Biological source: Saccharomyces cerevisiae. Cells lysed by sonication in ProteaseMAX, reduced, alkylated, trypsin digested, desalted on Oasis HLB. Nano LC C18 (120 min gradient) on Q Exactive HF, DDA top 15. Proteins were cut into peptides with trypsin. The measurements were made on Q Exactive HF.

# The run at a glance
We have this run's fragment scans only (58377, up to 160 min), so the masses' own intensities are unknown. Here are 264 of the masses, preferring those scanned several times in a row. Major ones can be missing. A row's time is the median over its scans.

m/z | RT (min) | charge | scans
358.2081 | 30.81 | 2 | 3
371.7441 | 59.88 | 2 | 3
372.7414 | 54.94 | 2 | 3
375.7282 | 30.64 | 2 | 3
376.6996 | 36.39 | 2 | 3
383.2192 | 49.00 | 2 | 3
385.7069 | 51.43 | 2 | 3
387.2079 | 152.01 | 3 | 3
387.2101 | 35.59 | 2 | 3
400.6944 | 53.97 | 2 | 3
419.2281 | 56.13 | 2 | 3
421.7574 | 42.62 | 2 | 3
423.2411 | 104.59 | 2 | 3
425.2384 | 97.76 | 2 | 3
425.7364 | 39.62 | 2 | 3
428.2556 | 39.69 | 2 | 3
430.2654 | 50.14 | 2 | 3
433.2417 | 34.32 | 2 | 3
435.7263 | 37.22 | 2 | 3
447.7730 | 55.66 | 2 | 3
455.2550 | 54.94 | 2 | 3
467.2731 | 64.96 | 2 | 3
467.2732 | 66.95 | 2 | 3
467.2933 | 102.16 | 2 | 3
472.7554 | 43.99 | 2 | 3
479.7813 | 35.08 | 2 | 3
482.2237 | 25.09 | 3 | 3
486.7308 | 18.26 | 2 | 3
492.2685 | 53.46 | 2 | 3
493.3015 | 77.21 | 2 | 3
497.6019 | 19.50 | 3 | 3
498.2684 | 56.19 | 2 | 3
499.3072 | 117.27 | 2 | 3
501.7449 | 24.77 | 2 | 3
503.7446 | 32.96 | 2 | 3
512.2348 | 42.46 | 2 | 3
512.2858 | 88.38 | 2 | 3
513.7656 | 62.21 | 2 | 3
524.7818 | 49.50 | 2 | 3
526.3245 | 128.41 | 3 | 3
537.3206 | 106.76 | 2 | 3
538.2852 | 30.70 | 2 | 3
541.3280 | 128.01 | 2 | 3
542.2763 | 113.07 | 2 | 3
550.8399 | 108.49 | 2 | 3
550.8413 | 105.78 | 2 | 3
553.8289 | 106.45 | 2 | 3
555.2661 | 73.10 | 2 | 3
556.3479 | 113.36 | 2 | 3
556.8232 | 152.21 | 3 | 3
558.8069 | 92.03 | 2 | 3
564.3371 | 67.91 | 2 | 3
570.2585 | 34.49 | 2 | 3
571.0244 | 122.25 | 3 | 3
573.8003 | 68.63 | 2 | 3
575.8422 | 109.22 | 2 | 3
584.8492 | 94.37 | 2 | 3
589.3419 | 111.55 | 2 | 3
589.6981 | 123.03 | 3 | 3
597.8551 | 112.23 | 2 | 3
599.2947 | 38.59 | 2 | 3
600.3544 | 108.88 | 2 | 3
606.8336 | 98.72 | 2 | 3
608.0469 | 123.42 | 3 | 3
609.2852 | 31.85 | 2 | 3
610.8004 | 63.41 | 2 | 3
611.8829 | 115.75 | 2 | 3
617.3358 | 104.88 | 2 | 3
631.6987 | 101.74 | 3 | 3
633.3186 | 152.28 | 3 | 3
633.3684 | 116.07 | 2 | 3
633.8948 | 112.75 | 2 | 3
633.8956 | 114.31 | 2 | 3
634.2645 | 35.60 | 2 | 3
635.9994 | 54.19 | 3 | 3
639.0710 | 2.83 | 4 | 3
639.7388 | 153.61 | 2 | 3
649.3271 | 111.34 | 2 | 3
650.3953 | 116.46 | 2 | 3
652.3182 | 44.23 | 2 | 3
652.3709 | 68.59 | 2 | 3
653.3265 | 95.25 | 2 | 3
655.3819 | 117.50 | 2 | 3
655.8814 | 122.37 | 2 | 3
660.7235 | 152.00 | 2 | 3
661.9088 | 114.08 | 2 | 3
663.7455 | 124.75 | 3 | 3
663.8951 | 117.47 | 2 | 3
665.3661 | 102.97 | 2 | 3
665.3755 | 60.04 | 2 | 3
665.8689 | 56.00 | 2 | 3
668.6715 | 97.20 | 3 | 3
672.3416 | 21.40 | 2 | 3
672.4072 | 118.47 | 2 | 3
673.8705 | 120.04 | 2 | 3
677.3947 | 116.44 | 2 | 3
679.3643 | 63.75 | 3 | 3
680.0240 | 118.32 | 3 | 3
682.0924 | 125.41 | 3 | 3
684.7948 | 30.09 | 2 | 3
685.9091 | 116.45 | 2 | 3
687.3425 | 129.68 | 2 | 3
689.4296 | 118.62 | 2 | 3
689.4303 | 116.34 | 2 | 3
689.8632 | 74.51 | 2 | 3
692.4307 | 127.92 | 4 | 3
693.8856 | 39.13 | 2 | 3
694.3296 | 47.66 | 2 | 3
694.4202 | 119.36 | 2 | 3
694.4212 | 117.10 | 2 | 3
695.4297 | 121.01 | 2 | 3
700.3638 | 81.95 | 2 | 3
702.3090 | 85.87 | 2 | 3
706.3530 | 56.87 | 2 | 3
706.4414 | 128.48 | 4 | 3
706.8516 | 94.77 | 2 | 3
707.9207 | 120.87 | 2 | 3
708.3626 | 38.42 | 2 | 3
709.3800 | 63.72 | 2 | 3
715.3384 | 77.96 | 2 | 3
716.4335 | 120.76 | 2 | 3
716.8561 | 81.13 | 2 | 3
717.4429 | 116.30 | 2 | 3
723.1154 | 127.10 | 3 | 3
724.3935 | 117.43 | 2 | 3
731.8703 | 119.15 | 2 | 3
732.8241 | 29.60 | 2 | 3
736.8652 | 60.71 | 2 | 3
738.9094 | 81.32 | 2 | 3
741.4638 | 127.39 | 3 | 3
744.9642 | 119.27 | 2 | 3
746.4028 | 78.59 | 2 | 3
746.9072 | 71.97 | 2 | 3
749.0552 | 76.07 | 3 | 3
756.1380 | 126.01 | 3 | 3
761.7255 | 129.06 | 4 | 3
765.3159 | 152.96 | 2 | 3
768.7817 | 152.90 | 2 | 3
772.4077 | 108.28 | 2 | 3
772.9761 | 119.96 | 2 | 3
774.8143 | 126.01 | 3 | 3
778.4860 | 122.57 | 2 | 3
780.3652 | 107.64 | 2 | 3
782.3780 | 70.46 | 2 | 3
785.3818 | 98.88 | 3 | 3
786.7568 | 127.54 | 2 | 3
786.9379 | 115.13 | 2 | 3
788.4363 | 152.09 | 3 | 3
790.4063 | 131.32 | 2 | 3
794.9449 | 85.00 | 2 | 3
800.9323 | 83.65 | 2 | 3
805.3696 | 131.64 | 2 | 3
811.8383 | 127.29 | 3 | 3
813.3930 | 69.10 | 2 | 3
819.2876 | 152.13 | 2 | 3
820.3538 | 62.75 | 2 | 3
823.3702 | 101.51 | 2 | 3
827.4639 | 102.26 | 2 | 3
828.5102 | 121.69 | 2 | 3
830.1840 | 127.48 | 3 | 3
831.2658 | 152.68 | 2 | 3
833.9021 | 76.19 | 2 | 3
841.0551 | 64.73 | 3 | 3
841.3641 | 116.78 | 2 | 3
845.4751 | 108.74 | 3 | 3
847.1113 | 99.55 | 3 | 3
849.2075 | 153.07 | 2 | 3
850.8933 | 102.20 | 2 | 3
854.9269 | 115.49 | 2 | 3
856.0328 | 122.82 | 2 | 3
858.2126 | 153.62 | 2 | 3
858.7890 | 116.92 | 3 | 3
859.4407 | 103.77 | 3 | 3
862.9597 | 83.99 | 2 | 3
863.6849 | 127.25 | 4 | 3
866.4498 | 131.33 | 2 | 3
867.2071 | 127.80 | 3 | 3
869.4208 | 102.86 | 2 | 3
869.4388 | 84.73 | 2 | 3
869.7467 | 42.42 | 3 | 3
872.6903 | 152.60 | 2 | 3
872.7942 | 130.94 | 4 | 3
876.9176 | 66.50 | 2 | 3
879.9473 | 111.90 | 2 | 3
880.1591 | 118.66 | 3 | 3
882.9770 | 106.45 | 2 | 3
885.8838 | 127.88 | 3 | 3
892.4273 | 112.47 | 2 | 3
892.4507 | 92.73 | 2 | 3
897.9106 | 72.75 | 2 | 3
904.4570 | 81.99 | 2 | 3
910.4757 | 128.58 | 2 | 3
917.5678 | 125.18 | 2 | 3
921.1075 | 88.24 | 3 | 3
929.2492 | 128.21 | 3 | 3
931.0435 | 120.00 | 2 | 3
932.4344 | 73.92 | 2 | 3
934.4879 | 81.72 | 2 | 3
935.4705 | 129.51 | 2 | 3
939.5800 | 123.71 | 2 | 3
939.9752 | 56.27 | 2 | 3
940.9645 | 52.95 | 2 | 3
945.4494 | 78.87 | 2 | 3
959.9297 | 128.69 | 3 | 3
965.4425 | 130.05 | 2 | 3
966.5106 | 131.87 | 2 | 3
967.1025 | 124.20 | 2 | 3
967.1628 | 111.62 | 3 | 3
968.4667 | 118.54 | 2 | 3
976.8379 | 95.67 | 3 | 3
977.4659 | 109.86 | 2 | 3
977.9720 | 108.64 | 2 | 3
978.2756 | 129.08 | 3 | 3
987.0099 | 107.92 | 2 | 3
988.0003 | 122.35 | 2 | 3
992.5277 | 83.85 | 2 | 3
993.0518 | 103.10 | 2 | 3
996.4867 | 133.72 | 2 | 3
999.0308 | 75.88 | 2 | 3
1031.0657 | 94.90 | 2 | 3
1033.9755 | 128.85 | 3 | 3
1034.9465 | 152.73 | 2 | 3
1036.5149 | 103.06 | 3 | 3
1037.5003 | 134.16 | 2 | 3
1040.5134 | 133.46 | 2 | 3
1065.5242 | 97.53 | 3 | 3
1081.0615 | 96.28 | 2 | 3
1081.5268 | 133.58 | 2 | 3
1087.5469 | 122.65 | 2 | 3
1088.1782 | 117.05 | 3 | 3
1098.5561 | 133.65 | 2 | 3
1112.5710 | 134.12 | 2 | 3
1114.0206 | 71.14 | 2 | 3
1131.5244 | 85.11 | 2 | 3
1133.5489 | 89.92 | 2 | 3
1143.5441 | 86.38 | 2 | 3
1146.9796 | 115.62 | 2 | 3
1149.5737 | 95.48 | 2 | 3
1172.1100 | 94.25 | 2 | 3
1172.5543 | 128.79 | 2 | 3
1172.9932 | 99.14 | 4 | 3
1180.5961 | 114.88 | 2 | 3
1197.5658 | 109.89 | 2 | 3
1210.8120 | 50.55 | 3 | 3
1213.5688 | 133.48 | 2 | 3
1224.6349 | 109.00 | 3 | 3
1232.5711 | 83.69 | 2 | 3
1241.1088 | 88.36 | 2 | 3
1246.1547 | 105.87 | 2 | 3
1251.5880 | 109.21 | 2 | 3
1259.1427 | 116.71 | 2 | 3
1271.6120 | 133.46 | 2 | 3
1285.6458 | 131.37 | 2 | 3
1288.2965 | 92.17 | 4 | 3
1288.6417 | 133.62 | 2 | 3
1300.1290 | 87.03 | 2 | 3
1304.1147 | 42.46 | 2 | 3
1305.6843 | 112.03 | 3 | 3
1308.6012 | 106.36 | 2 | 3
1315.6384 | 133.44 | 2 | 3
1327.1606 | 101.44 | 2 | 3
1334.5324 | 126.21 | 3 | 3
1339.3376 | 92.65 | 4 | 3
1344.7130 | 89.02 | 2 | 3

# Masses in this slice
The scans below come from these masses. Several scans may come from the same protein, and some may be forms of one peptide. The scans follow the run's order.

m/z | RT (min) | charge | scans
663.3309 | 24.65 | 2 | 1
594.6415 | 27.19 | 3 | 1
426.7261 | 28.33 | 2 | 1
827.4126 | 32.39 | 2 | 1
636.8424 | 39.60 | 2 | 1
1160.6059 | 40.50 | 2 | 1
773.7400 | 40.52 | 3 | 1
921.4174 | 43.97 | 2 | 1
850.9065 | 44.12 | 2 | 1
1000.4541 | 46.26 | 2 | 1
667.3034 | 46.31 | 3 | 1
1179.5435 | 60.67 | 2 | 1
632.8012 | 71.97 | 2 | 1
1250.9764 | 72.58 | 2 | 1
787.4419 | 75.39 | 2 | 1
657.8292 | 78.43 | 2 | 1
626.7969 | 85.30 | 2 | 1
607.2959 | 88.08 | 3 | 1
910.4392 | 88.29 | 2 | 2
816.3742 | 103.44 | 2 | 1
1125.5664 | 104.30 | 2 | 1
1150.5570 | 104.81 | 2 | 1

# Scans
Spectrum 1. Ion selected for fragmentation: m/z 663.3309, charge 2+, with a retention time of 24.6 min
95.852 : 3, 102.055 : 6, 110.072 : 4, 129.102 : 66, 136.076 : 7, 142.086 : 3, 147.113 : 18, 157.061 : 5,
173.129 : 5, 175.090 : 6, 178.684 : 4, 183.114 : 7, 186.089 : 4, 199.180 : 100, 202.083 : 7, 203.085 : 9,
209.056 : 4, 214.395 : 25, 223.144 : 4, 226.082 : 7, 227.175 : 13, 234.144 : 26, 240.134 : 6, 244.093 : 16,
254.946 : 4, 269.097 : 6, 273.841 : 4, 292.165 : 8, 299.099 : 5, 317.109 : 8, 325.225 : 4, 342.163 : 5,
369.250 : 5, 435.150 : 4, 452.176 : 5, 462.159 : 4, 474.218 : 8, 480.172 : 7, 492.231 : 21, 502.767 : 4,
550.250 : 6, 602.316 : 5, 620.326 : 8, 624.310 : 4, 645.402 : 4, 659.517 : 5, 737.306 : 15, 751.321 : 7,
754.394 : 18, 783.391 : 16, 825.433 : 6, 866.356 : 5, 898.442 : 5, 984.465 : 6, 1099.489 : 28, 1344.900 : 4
Assignment: IIDSNYKEESK [firm, 99%]
From: Protein SSO2 (SSO2, P39926)
Assigned peaks: 102.055 [immonium E], 129.102 [y1-H2O], 136.076 [immonium Y], 147.113 [y1], 199.180 [a2], 202.083 [SN internal], 227.175 [b2], 234.144 [y2], 292.165 [YK internal], 299.099 [DSN-H2O internal], 317.109 [DSN internal], 474.218 [y4-H2O], 480.172 [DSNY internal], 492.231 [y4], 550.250 [y9(2+)], 602.316 [y5-H2O], 620.326 [y5], 783.391 [y6], 984.465 [y8], 1099.489 [y9]

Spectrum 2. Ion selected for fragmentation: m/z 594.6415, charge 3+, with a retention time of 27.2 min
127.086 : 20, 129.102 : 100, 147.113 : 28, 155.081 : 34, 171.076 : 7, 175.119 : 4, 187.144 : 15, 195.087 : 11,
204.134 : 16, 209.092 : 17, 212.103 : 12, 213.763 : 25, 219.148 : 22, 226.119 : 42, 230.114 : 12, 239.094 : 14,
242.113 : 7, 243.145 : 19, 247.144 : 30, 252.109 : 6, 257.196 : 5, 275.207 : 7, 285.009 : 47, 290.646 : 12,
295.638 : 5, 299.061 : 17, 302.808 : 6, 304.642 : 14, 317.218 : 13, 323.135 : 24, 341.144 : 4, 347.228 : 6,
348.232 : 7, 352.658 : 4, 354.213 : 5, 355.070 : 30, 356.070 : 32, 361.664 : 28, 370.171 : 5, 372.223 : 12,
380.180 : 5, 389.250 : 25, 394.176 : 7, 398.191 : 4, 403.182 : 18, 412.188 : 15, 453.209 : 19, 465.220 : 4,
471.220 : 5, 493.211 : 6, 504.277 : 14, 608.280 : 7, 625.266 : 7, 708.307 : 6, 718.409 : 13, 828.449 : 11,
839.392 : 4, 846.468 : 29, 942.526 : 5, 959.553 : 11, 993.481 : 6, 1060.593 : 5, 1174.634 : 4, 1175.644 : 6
Assignment: PGSGATHNTLGATLDNKK [firm, 99%]
From: NADPH-dependent methylglyoxal reductase GRE2 (GRE2, Q12068)
Assigned peaks: 127.086 [a2], 129.102 [y1-H2O], 147.113 [y1], 155.081 [b2], 212.103 [GAT-H2O internal], 230.114 [GAT internal], 242.113 [b3], 257.196 [y2-H2O], 275.207 [y2], 295.638 [b7-H2O(2+)], 304.642 [b7(2+)], 352.658 [b8-H2O(2+)], 361.664 [b8(2+)], 370.171 [b5], 372.223 [y3-NH3], 389.250 [y3], 403.182 [b9-H2O(2+)], 412.188 [b9(2+)], 453.209 [b6-H2O], 471.220 [b6], 504.277 [y4], 608.280 [b7], 718.409 [y6], 828.449 [y8-H2O], 846.468 [y8], 942.526 [y9-NH3], 959.553 [y9], 993.481 [b11], 1060.593 [y10], 1174.634 [y11], 1175.644 [y11 isotope]

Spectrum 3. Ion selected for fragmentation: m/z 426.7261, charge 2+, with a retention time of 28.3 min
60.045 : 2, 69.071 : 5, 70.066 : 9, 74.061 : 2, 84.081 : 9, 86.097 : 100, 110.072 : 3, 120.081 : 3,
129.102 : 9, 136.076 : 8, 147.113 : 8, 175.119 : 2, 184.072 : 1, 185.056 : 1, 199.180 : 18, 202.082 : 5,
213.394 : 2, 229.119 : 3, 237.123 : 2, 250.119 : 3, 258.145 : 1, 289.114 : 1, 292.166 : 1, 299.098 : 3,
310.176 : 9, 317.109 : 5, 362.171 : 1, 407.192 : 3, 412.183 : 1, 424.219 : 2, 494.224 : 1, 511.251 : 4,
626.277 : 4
Against scan 1, this peptide measures about 473.21 Da lighter. The peaks in common include scan 1's y1. Shifted by that mass: that scan's y6 to 310.176 (y2 here), y8 to 511.251 (y4 here), y9 to 626.277 (y5 here).
Assignment: IIDSNYK [firm, 99%]
From: Protein SSO2 (SSO2, P39926)
Assigned peaks: 60.045 [immonium S], 84.081 [immonium K-NH3], 86.097 [immonium L/I], 129.102 [y1-H2O], 136.076 [immonium Y], 147.113 [y1], 184.072 [SN-H2O internal], 199.180 [a2], 202.082 [SN internal], 229.119 [ID internal], 292.166 [y2-H2O], 299.098 [DSN-H2O internal], 310.176 [y2], 317.109 [DSN internal], 407.192 [y3-NH3], 424.219 [y3], 494.224 [y4-NH3], 511.251 [y4], 626.277 [y5]

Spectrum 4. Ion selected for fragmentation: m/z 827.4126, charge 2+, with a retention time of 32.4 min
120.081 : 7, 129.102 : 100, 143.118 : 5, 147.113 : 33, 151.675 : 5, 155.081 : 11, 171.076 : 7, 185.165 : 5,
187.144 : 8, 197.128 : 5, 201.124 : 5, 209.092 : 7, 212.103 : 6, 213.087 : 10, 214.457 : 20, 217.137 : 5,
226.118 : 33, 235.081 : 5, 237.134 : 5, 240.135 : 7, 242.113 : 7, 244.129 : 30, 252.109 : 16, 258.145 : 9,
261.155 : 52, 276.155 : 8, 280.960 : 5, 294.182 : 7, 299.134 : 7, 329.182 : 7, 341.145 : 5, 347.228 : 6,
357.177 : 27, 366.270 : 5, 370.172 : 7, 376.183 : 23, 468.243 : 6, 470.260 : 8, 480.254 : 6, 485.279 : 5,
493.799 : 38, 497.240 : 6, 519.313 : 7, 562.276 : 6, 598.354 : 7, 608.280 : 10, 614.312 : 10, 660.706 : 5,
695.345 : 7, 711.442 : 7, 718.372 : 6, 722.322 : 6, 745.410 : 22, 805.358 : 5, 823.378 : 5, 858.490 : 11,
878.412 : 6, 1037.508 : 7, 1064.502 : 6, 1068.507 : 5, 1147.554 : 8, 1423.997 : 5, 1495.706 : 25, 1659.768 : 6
Compared with scan 2, the neutral mass is about 128.09 Da lighter. Recurring here: that scan's b2, b3, b5, b7 and y1. Moved by the same mass: scan 2's y3 to 261.155 (y2 here), y4 to 376.183 (y3 here), y8 to 718.372 (y7 here).
Assignment: PGSGATHNTLGATLDNK [firm, 99%]
From: NADPH-dependent methylglyoxal reductase GRE2 (GRE2, Q12068)
Assigned peaks: 129.102 [y1-H2O], 147.113 [y1], 155.081 [b2], 242.113 [b3], 244.129 [y2-NH3], 261.155 [y2], 299.134 [b4], 329.182 [NTL internal], 370.172 [b5], 376.183 [y3], 497.240 [b11(2+)], 608.280 [b7], 718.372 [y7], 722.322 [b8], 805.358 [b9-H2O], 1064.502 [b12], 1147.554 [b13-H2O]

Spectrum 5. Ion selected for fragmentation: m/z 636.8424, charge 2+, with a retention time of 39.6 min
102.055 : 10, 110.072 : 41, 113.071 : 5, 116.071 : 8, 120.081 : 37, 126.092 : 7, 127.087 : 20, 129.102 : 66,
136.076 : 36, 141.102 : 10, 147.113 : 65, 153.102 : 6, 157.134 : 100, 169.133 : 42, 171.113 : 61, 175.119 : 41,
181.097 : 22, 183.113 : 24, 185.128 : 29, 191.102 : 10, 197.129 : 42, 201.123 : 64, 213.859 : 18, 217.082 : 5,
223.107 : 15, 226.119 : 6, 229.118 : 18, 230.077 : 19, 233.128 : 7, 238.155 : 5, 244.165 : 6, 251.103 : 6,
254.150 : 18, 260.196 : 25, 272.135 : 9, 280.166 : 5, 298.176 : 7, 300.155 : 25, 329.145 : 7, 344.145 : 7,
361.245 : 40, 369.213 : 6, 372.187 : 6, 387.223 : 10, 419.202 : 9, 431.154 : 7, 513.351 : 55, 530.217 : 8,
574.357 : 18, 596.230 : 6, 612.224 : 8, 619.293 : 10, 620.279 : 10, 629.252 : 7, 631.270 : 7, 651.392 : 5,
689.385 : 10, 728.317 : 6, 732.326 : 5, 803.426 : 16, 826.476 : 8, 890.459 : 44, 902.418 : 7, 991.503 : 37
Assignment: LAPTSNDNVTLK [firm, 99%]
From: Syntaxin-8 (SYN8, P31377)
Assigned peaks: 129.102 [y1-H2O], 147.113 [y1], 157.134 [a2], 185.128 [b2], 260.196 [y2], 329.145 [DNV internal], 361.245 [y3], 431.154 [SNDN internal], 574.357 [y5], 629.252 [PTSNDN internal], 689.385 [y6], 803.426 [y7], 890.459 [y8], 991.503 [y9]

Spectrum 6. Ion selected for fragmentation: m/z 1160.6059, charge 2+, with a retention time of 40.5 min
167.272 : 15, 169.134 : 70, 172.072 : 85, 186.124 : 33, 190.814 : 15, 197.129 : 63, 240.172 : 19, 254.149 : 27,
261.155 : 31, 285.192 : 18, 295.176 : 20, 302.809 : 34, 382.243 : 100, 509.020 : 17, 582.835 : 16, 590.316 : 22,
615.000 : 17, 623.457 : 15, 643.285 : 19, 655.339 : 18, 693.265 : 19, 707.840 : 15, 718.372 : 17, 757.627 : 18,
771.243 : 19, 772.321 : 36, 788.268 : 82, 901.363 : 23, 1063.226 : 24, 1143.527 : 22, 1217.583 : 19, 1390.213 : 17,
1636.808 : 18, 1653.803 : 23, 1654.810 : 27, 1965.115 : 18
Assignment: GNIPVGKPGSGATHNTLGATLDNK at M+1 [tentative, 60%] / anything else [tentative, 40%]
From: NADPH-dependent methylglyoxal reductase GRE2 (GRE2, Q12068), if the peptide is right
Assigned peaks: 172.072 [b2], 261.155 [y2], 590.316 [y5], 718.372 [y7], 1653.803 [y17], 1654.810 [y17 isotope]

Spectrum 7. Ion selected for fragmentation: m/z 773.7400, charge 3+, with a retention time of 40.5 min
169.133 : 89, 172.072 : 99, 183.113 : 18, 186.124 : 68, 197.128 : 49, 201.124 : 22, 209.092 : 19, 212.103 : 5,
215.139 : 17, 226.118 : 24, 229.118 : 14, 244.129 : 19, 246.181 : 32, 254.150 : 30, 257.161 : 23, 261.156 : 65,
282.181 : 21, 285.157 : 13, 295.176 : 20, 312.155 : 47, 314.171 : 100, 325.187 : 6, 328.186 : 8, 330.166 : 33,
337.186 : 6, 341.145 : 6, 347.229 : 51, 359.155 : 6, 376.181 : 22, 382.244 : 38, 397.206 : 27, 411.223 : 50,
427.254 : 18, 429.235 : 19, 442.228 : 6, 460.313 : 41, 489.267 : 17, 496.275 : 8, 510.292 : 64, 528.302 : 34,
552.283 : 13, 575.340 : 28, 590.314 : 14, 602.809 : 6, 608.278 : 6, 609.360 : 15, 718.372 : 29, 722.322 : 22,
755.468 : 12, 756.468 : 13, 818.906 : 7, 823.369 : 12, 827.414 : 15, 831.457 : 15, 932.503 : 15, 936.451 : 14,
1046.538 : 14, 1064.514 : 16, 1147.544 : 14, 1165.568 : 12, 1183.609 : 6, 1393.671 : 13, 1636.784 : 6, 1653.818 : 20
Compared with scan 4, the neutral mass is about 665.39 Da heavier. Shared peaks include scan 4's y2, y3 and y7.
Assignment: GNIPVGKPGSGATHNTLGATLDNK [firm, 99%]
From: NADPH-dependent methylglyoxal reductase GRE2 (GRE2, Q12068)
Assigned peaks: 172.072 [b2], 244.129 [y2-NH3], 254.150 [PVG internal], 257.161 [a3], 261.156 [y2], 285.157 [b3], 312.155 [TLD-H2O internal], 325.187 [b7-NH3(2+)], 330.166 [TLD internal], 359.155 [y3-NH3], 376.181 [y3], 382.244 [PVGK internal], 489.267 [y4], 590.314 [y5], 718.372 [y7], 818.906 [y17-NH3(2+)], 827.414 [y17(2+)], 831.457 [y8], 932.503 [y9], 1046.538 [y10], 1183.609 [y11], 1636.784 [y17-NH3], 1653.818 [y17]

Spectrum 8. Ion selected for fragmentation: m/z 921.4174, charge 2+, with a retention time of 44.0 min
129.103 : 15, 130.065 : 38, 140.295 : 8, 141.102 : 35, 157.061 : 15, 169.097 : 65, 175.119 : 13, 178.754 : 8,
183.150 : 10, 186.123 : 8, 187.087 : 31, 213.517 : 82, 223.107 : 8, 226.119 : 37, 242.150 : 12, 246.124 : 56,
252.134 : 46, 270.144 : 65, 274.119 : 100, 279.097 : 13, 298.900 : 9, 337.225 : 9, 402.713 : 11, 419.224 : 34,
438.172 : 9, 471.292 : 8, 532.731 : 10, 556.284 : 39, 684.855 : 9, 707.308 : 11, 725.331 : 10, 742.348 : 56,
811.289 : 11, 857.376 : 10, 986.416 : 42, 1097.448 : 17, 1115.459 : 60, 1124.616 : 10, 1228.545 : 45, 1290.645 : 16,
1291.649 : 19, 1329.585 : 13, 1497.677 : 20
Assignment: SWAPATIEEDGEHNGTK [firm, 98%]
From: Protein transport protein SEC13 (SEC13, Q04491)
Assigned peaks: 129.103 [y1-H2O], 141.102 [AP-CO internal], 169.097 [AP internal], 246.124 [a2], 252.134 [PAT-H2O internal], 270.144 [PAT internal], 274.119 [b2], 419.224 [y4], 438.172 [GEHN internal], 556.284 [y5], 742.348 [y7], 857.376 [y8], 986.416 [y9], 1097.448 [y10-H2O], 1115.459 [y10], 1228.545 [y11], 1329.585 [y12], 1497.677 [y14]

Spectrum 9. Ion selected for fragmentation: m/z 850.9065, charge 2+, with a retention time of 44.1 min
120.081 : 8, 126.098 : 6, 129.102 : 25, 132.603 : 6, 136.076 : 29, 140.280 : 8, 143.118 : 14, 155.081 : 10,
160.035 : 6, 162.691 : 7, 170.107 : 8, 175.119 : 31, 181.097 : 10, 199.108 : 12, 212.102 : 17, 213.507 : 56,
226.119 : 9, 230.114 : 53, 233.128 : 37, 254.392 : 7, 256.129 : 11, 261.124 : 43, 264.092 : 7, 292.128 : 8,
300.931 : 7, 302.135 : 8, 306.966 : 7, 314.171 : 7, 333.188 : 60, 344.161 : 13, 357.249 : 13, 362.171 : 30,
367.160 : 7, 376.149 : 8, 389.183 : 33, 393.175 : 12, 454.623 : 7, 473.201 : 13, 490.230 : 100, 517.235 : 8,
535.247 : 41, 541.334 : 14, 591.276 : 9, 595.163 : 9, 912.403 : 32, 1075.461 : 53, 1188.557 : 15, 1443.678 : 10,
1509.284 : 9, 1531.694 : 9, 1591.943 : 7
Assignment: KEGPTIYYVDSDGTR [firm, 99%]
From: Proteasome subunit beta type-5 (PRE2, P30656)
Assigned peaks: 136.076 [immonium Y], 175.119 [y1], 256.129 [GPT internal], 302.135 [VDS internal], 333.188 [y3], 517.235 [y5-H2O], 535.247 [y5], 912.403 [y8], 1075.461 [y9], 1188.557 [y10], 1443.678 [y13]

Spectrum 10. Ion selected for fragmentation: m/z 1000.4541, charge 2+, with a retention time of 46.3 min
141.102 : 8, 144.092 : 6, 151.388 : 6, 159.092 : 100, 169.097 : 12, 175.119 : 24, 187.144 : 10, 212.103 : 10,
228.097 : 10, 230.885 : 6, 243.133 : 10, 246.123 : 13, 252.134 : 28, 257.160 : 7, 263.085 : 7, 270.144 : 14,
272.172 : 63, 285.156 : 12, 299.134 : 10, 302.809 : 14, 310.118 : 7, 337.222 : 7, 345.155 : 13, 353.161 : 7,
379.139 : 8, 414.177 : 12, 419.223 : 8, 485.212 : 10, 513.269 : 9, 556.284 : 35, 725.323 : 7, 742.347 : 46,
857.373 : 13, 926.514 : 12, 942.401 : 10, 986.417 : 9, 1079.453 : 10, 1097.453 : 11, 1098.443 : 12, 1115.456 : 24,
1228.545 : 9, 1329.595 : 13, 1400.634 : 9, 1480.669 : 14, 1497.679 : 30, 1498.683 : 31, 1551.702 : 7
Relative to scan 8, the neutral mass is about 158.07 Da heavier. The peaks in common include that scan's y5, y7, y8, y9, y10, y11, y12 and y14.
Assignment: SASWAPATIEEDGEHNGTK [firm, 99%]
From: Protein transport protein SEC13 (SEC13, Q04491)
Assigned peaks: 141.102 [AP-CO internal], 159.092 [immonium W], 169.097 [AP internal], 228.097 [b3-H2O], 243.133 [IE internal], 252.134 [PAT-H2O internal], 270.144 [PAT internal], 345.155 [ASW internal], 414.177 [b4-H2O], 419.223 [y4], 485.212 [b5-H2O], 556.284 [y5], 725.323 [y7-NH3], 742.347 [y7], 857.373 [y8], 986.417 [y9], 1097.453 [y10-H2O], 1098.443 [y10-NH3], 1115.456 [y10], 1228.545 [y11], 1329.595 [y12], 1400.634 [y13], 1480.669 [y14-NH3], 1497.679 [y14], 1498.683 [y14 isotope], 1551.702 [y15-NH3]

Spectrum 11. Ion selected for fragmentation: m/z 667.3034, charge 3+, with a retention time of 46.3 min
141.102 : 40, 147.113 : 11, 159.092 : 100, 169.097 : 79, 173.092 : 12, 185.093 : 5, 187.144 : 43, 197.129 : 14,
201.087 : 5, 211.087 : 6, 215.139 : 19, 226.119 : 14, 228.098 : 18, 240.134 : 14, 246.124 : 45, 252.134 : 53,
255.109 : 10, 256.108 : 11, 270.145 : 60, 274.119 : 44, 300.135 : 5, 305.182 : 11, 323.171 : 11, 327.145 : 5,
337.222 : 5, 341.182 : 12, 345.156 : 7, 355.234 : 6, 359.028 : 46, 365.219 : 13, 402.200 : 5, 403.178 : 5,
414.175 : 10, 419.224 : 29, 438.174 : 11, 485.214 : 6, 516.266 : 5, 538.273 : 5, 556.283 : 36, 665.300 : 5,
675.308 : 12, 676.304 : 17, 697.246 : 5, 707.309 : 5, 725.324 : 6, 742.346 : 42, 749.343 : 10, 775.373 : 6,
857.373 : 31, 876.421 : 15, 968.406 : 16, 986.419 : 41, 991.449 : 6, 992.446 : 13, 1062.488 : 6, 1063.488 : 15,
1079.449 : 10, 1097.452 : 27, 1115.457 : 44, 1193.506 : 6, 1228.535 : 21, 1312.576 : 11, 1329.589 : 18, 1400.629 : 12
The same neutral mass as scan 10, at another charge and at about the same time. The peaks in common include that scan's y5, y7, y8, y9, y10, y11, y12 and y13.
Assignment: SASWAPATIEEDGEHNGTK [firm, 99%]
From: Protein transport protein SEC13 (SEC13, Q04491)
Assigned peaks: 141.102 [AP-CO internal], 147.113 [y1], 159.092 [immonium W], 169.097 [AP internal], 173.092 [AT internal], 187.144 [TI-CO internal], 197.129 [TI-H2O internal], 215.139 [TI internal], 228.098 [b3-H2O], 240.134 [APA internal], 246.124 [SW-CO internal], 252.134 [PAT-H2O internal], 256.108 [SW-H2O internal], 270.145 [PAT internal], 274.119 [SW internal], 305.182 [y3], 327.145 [ASW-H2O internal], 341.182 [APAT internal], 345.156 [ASW internal], 402.200 [y4-NH3], 414.175 [b4-H2O], 419.224 [y4], 438.174 [GEHN internal], 485.214 [b5-H2O], 538.273 [y5-H2O], 556.283 [y5], 665.300 [y12(2+)], 725.324 [y7-NH3], 742.346 [y7], 749.343 [y14(2+)], 857.373 [y8], 968.406 [y9-H2O], 986.419 [y9], 1097.452 [y10-H2O], 1115.457 [y10], 1228.535 [y11], 1329.589 [y12], 1400.629 [y13]

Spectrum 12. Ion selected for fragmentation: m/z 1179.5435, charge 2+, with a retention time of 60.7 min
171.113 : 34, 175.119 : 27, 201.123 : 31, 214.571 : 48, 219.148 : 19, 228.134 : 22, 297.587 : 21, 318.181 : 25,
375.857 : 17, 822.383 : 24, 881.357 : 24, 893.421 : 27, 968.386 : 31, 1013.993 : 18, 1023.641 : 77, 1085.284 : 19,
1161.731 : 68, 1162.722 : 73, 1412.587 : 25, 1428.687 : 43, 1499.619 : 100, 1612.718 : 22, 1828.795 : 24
Assignment: AVFVNGGTISSNSGVSSVC[Carbamidomethyl]EC[Carbamidomethyl]AR [good, 90%]
From: Translation initiation factor eIF2B subunit beta (GCD7, P32502)
Assigned peaks: 171.113 [b2], 175.119 [y1], 318.181 [b3], 881.357 [y7], 968.386 [y8], 1412.587 [y13], 1499.619 [y14]

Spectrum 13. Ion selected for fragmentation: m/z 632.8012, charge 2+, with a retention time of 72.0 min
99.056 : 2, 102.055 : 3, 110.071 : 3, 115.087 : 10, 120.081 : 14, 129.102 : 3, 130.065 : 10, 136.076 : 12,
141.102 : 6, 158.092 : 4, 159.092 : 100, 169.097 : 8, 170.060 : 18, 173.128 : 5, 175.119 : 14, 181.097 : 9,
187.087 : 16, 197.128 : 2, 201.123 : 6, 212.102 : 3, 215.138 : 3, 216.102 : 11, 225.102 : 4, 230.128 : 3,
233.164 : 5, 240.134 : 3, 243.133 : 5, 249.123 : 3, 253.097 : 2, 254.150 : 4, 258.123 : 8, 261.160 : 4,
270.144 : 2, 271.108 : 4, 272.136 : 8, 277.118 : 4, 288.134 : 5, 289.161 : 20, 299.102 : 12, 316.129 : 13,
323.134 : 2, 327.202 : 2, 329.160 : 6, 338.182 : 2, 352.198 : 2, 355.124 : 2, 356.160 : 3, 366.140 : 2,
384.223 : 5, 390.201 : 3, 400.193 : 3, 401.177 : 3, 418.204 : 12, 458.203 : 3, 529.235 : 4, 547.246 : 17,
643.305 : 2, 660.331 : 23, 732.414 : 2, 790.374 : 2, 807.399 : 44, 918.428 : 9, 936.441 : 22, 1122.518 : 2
Assignment: AAWEFLEENR [firm, 99%]
From: NADPH-dependent methylglyoxal reductase GRE2 (GRE2, Q12068)
Assigned peaks: 102.055 [immonium E], 115.087 [a2], 120.081 [immonium F], 158.092 [y1-NH3], 159.092 [immonium W], 175.119 [y1], 215.138 [LE-CO internal], 230.128 [AW-CO internal], 233.164 [FL-CO internal], 243.133 [LE internal], 249.123 [EF-CO internal], 258.123 [AW internal], 261.160 [FL internal], 272.136 [y2-NH3], 277.118 [EF internal], 288.134 [WE-CO internal], 289.161 [y2], 316.129 [WE internal], 329.160 [b3], 390.201 [EFL internal], 400.193 [y3-H2O], 401.177 [y3-NH3], 418.204 [y3], 458.203 [b4], 529.235 [y4-H2O], 547.246 [y4], 643.305 [y5-NH3], 660.331 [y5], 790.374 [y6-NH3], 807.399 [y6], 918.428 [y7-H2O], 936.441 [y7], 1122.518 [y8]

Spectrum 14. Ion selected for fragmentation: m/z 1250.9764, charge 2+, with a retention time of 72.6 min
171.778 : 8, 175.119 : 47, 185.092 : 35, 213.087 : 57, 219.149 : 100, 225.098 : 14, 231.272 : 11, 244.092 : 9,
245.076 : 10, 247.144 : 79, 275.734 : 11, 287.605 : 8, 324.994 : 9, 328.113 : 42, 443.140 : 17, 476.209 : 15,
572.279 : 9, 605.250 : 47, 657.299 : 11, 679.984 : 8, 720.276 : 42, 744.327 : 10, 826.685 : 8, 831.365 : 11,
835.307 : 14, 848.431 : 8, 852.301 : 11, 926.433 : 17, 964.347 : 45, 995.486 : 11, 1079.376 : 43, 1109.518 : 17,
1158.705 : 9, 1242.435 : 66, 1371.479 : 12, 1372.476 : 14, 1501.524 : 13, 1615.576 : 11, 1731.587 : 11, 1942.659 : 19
Assignment: FVVPDPDDDEEYDEDDEEGDR at M+1 [firm, 99%]
From: ATPase histone chaperone YTA7 (YTA7, P40340)
Assigned peaks: 175.119 [y1], 185.092 [PD-CO internal], 213.087 [PD internal], 219.149 [a2], 245.076 [DE internal], 247.144 [b2], 328.113 [DPD internal], 443.140 [DPDD internal], 476.209 [y4], 605.250 [y5], 720.276 [y6], 835.307 [y7], 964.347 [y8], 1079.376 [y9], 1242.435 [y10], 1371.479 [y11], 1372.476 [y11 isotope], 1942.659 [y16]

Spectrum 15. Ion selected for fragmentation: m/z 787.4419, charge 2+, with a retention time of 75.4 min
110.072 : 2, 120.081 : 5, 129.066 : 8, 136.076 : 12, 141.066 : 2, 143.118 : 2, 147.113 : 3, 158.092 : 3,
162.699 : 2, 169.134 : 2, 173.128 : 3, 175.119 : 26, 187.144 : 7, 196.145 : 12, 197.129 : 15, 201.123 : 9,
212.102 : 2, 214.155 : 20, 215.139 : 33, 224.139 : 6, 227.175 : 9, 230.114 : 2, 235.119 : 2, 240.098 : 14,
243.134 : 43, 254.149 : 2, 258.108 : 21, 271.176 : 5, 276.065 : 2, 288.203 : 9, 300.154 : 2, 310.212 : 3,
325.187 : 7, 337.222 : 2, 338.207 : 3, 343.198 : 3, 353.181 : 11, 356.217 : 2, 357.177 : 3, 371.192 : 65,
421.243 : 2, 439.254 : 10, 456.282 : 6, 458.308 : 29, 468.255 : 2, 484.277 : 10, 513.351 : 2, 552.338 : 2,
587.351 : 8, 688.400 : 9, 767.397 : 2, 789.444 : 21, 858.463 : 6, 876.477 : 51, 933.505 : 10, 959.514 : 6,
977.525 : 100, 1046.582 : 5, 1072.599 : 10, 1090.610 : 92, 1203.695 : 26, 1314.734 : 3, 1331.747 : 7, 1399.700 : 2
Assignment: IEQILTSTTEGILR [firm, 99%]
From: Mitochondrial intermembrane space cysteine motif-containing protein MIX23 (MIX23, P38162)
Assigned peaks: 158.092 [y1-NH3], 175.119 [y1], 215.139 [a2], 227.175 [IL internal], 230.114 [EQ-CO internal], 240.098 [EQ-H2O internal], 243.134 [b2], 258.108 [EQ internal], 271.176 [y2-NH3], 288.203 [y2], 300.154 [EGI internal], 343.198 [a3], 353.181 [b3-H2O], 371.192 [b3], 456.282 [a4], 458.308 [y4], 484.277 [b4], 587.351 [y5], 688.400 [y6], 789.444 [y7], 858.463 [y8-H2O], 876.477 [y8], 959.514 [y9-H2O], 977.525 [y9], 1072.599 [y10-H2O], 1090.610 [y10], 1203.695 [y11], 1314.734 [y12-NH3], 1331.747 [y12]

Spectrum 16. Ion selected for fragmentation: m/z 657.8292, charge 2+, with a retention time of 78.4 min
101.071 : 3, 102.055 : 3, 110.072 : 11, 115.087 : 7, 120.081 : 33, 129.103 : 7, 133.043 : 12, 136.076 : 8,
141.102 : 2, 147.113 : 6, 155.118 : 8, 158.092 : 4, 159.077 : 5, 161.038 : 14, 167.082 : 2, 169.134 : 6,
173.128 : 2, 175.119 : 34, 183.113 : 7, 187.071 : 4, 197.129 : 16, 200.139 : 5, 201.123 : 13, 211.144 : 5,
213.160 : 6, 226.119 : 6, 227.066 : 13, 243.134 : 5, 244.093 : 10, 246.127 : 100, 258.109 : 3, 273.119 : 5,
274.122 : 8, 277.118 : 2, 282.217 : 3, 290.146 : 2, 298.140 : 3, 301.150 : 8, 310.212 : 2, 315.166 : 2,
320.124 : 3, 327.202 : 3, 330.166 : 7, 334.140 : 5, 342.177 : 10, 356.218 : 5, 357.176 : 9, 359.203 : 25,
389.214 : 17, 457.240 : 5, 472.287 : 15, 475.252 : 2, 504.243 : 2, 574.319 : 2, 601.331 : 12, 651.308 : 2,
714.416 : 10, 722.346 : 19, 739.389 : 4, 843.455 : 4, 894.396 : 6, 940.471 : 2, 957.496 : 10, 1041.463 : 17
Assignment: [Acetyl]-SDINEIEIPSR [firm, 99%]
From: AN1-type zinc finger protein TMC1 (TMC1, Q08422)
Assigned peaks: 102.055 [a1], 158.092 [y1-NH3], 175.119 [y1], 227.066 [b2-H2O], 330.166 [a3], 342.177 [y3-NH3], 356.218 [IEI internal], 357.176 [INE internal], 359.203 [y3], 472.287 [y4], 601.331 [y5], 714.416 [y6], 843.455 [y7], 940.471 [y8-NH3], 957.496 [y8]

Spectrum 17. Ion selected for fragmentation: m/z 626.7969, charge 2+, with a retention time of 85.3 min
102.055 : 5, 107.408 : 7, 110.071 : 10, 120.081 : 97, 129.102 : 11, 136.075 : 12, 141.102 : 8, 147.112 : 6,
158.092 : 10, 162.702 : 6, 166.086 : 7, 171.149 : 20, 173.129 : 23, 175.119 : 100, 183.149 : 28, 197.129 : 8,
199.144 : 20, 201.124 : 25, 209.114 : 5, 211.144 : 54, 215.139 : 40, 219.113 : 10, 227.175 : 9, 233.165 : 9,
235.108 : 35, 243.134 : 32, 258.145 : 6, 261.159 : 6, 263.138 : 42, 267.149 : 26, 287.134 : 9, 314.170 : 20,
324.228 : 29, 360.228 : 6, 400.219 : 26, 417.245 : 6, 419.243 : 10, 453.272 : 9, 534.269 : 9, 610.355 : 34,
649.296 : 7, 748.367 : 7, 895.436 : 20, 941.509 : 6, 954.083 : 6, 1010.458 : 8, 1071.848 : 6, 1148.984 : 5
Assignment: IEDFVDDMLR [firm, 99%]
From: SWI/SNF chromatin-remodeling complex subunit SNF5 (SNF5, P18480)
Assigned peaks: 102.055 [immonium E], 120.081 [immonium F], 158.092 [y1-NH3], 175.119 [y1], 215.139 [a2], 243.134 [b2], 419.243 [y3], 534.269 [y4], 649.296 [y5], 748.367 [y6], 895.436 [y7], 1010.458 [y8]

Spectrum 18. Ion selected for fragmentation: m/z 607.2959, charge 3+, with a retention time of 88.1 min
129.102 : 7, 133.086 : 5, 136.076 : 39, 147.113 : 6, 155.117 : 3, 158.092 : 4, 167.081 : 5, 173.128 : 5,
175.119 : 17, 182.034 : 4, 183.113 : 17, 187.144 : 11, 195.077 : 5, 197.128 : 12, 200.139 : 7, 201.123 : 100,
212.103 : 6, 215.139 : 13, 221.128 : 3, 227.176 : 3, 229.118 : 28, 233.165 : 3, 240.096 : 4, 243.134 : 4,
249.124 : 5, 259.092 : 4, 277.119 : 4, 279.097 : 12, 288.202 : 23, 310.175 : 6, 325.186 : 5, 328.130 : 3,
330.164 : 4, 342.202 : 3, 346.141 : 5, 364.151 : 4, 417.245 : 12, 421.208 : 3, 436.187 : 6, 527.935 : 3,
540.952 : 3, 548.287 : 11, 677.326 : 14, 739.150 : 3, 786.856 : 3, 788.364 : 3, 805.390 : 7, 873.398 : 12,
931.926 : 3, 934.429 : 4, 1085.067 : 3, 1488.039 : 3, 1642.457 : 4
Assignment: DLLTQVSEEQEMELR [firm, 99%]
From: Protein SSO2 (SSO2, P39926)
Assigned peaks: 158.092 [y1-NH3], 175.119 [y1], 187.144 [LT-CO internal], 197.128 [LT-H2O internal], 201.123 [a2], 215.139 [LT internal], 227.176 [LL internal], 229.118 [b2], 243.134 [EL internal], 259.092 [EE internal], 288.202 [y2], 330.164 [y5-H2O(2+)], 342.202 [b3], 417.245 [y3], 548.287 [y4], 677.326 [y5], 788.364 [y6-NH3], 805.390 [y6], 934.429 [y7]

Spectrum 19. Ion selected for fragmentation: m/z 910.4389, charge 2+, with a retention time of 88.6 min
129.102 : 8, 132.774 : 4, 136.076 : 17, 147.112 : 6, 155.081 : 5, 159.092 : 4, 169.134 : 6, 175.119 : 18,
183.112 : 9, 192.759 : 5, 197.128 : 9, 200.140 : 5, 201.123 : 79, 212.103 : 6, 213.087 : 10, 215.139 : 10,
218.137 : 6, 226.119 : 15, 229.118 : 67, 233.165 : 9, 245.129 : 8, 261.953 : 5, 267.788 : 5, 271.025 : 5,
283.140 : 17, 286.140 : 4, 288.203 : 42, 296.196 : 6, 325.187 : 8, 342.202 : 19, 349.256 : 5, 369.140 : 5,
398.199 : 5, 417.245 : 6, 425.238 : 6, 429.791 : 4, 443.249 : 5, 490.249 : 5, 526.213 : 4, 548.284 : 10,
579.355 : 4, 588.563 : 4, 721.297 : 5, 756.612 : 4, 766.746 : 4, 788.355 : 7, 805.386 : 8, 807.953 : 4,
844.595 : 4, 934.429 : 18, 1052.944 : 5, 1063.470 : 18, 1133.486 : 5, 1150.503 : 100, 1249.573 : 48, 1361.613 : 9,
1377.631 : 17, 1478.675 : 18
The same neutral mass as scan 18, in a different charge state and at about the same time. The peaks in common include that scan's b2, b3, y1, y2, y3, y4, y6 and y7.
Assignment: DLLTQVSEEQEMELR [firm, 99%]
From: Protein SSO2 (SSO2, P39926)
Assigned peaks: 175.119 [y1], 197.128 [LT-H2O internal], 201.123 [a2], 215.139 [LT internal], 229.118 [b2], 288.203 [y2], 342.202 [b3], 417.245 [y3], 425.238 [b4-H2O], 443.249 [b4], 548.284 [y4], 788.355 [y6-NH3], 805.386 [y6], 934.429 [y7], 1063.470 [y8], 1133.486 [y9-NH3], 1150.503 [y9], 1249.573 [y10], 1377.631 [y11], 1478.675 [y12]

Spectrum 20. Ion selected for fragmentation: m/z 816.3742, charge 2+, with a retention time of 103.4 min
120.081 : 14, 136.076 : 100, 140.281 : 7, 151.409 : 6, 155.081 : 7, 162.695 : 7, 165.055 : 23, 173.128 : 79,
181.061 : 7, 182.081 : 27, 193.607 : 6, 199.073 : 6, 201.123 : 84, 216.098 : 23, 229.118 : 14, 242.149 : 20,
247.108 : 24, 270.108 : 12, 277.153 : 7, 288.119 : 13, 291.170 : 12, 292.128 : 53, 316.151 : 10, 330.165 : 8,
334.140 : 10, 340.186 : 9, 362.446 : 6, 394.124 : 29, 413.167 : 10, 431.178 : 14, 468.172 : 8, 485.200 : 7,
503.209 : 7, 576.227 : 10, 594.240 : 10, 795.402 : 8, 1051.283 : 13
Assignment: SLDDYISQATDLQY [good, 90%]
From: Protein SSO2 (SSO2, P39926)
Assigned peaks: 136.076 [immonium Y], 173.128 [a2], 182.081 [y1], 201.123 [b2], 216.098 [SQ internal], 229.118 [LD internal], 242.149 [LQ internal], 270.108 [ATD-H2O internal], 277.153 [YI internal], 288.119 [ATD internal], 292.128 [y2-H2O], 316.151 [b3], 330.165 [TDL internal], 394.124 [DDY internal], 413.167 [b4-H2O], 431.178 [b4], 576.227 [b5-H2O], 594.240 [b5]

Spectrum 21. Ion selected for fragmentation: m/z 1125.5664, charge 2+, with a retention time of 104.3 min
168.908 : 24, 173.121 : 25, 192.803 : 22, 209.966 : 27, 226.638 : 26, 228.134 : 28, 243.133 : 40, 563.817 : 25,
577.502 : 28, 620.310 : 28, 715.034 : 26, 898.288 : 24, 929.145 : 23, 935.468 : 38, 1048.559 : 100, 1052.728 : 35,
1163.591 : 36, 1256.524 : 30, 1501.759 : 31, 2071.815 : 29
Assignment: LEEFNVQNLDLASLVSESSR [tentative, 60%] / anything else [tentative, 40%]
From: ATPase histone chaperone YTA7 (YTA7, P40340), if the peptide is right
Assigned peaks: 243.133 [b2], 935.468 [y9], 1048.559 [y10], 1163.591 [y11], 1501.759 [y14-NH3]

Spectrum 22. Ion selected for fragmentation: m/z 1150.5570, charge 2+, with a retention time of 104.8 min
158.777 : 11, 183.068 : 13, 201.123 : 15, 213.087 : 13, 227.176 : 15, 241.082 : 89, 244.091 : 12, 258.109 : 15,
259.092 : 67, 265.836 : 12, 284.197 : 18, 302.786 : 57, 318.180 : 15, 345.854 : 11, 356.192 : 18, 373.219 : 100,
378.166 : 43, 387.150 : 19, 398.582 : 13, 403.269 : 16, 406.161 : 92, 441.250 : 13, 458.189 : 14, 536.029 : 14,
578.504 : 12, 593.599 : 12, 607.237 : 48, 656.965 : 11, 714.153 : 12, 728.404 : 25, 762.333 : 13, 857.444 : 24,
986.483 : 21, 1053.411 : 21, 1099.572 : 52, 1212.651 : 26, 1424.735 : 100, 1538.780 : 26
Assignment: [Acetyl]-SEFLNENPDILEENQLPTR [firm, 99%]
From: MIP18 family protein YHR122W (YHR122W, P38829)
Assigned peaks: 213.087 [PD internal], 227.176 [IL internal], 241.082 [b2-H2O], 244.091 [NE internal], 259.092 [b2], 356.192 [y3-NH3], 373.219 [y3], 378.166 [a3], 406.161 [b3], 728.404 [y6], 762.333 [b6], 857.444 [y7], 986.483 [y8], 1099.572 [y9], 1212.651 [y10], 1424.735 [y12], 1538.780 [y13]

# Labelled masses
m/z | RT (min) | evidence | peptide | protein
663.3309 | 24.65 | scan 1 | IIDSNYKEESK | SSO2
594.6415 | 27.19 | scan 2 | PGSGATHNTLGATLDNKK | GRE2
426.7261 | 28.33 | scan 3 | IIDSNYK | SSO2
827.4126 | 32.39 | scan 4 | PGSGATHNTLGATLDNK | GRE2
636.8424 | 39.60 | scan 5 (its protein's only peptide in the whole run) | LAPTSNDNVTLK | SYN8 (rests on one peptide)
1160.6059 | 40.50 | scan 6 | GNIPVGKPGSGATHNTLGATLDNK at M+1 (uncertain) | GRE2, if the peptide is right
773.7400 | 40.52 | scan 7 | GNIPVGKPGSGATHNTLGATLDNK | GRE2
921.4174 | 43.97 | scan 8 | SWAPATIEEDGEHNGTK | SEC13
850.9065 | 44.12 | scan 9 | KEGPTIYYVDSDGTR | PRE2
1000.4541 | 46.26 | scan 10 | SASWAPATIEEDGEHNGTK | SEC13
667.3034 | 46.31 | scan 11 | SASWAPATIEEDGEHNGTK | SEC13
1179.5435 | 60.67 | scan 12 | AVFVNGGTISSNSGVSSVC[Carbamidomethyl]EC[Carbamidomethyl]AR | GCD7
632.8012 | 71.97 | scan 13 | AAWEFLEENR | GRE2
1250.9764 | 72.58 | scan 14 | FVVPDPDDDEEYDEDDEEGDR at M+1 | YTA7
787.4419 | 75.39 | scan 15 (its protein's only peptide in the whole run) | IEQILTSTTEGILR | MIX23 (rests on one peptide)
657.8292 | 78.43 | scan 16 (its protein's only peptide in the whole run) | [Acetyl]-SDINEIEIPSR | TMC1 (rests on one peptide)
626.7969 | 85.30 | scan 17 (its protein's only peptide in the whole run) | IEDFVDDMLR | SNF5 (rests on one peptide)
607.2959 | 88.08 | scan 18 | DLLTQVSEEQEMELR | SSO2
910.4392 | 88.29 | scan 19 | DLLTQVSEEQEMELR | SSO2
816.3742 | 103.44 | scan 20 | SLDDYISQATDLQY | SSO2
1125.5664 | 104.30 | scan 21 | LEEFNVQNLDLASLVSESSR (uncertain) | YTA7, if the peptide is right
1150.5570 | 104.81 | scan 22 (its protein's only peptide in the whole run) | [Acetyl]-SEFLNENPDILEENQLPTR | YHR122W (rests on one peptide)

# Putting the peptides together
- Scans 1, 3, 18, 19 and 20: 4 peptides of Protein SSO2 (SSO2, P39926). These scans cover residues 67-81, 83-96 and 135-145 of its 295 residues.
- Scans 2, 4, 7 and 13: 4 peptides of NADPH-dependent methylglyoxal reductase GRE2 (GRE2, Q12068). These scans cover residues 175-184 and 288-312 of its 342 residues. Scan 6 may belong here too.
- Scans 8, 10 and 11: 2 peptides of Protein transport protein SEC13 (SEC13, Q04491). These scans cover residues 150-168 of its 297 residues.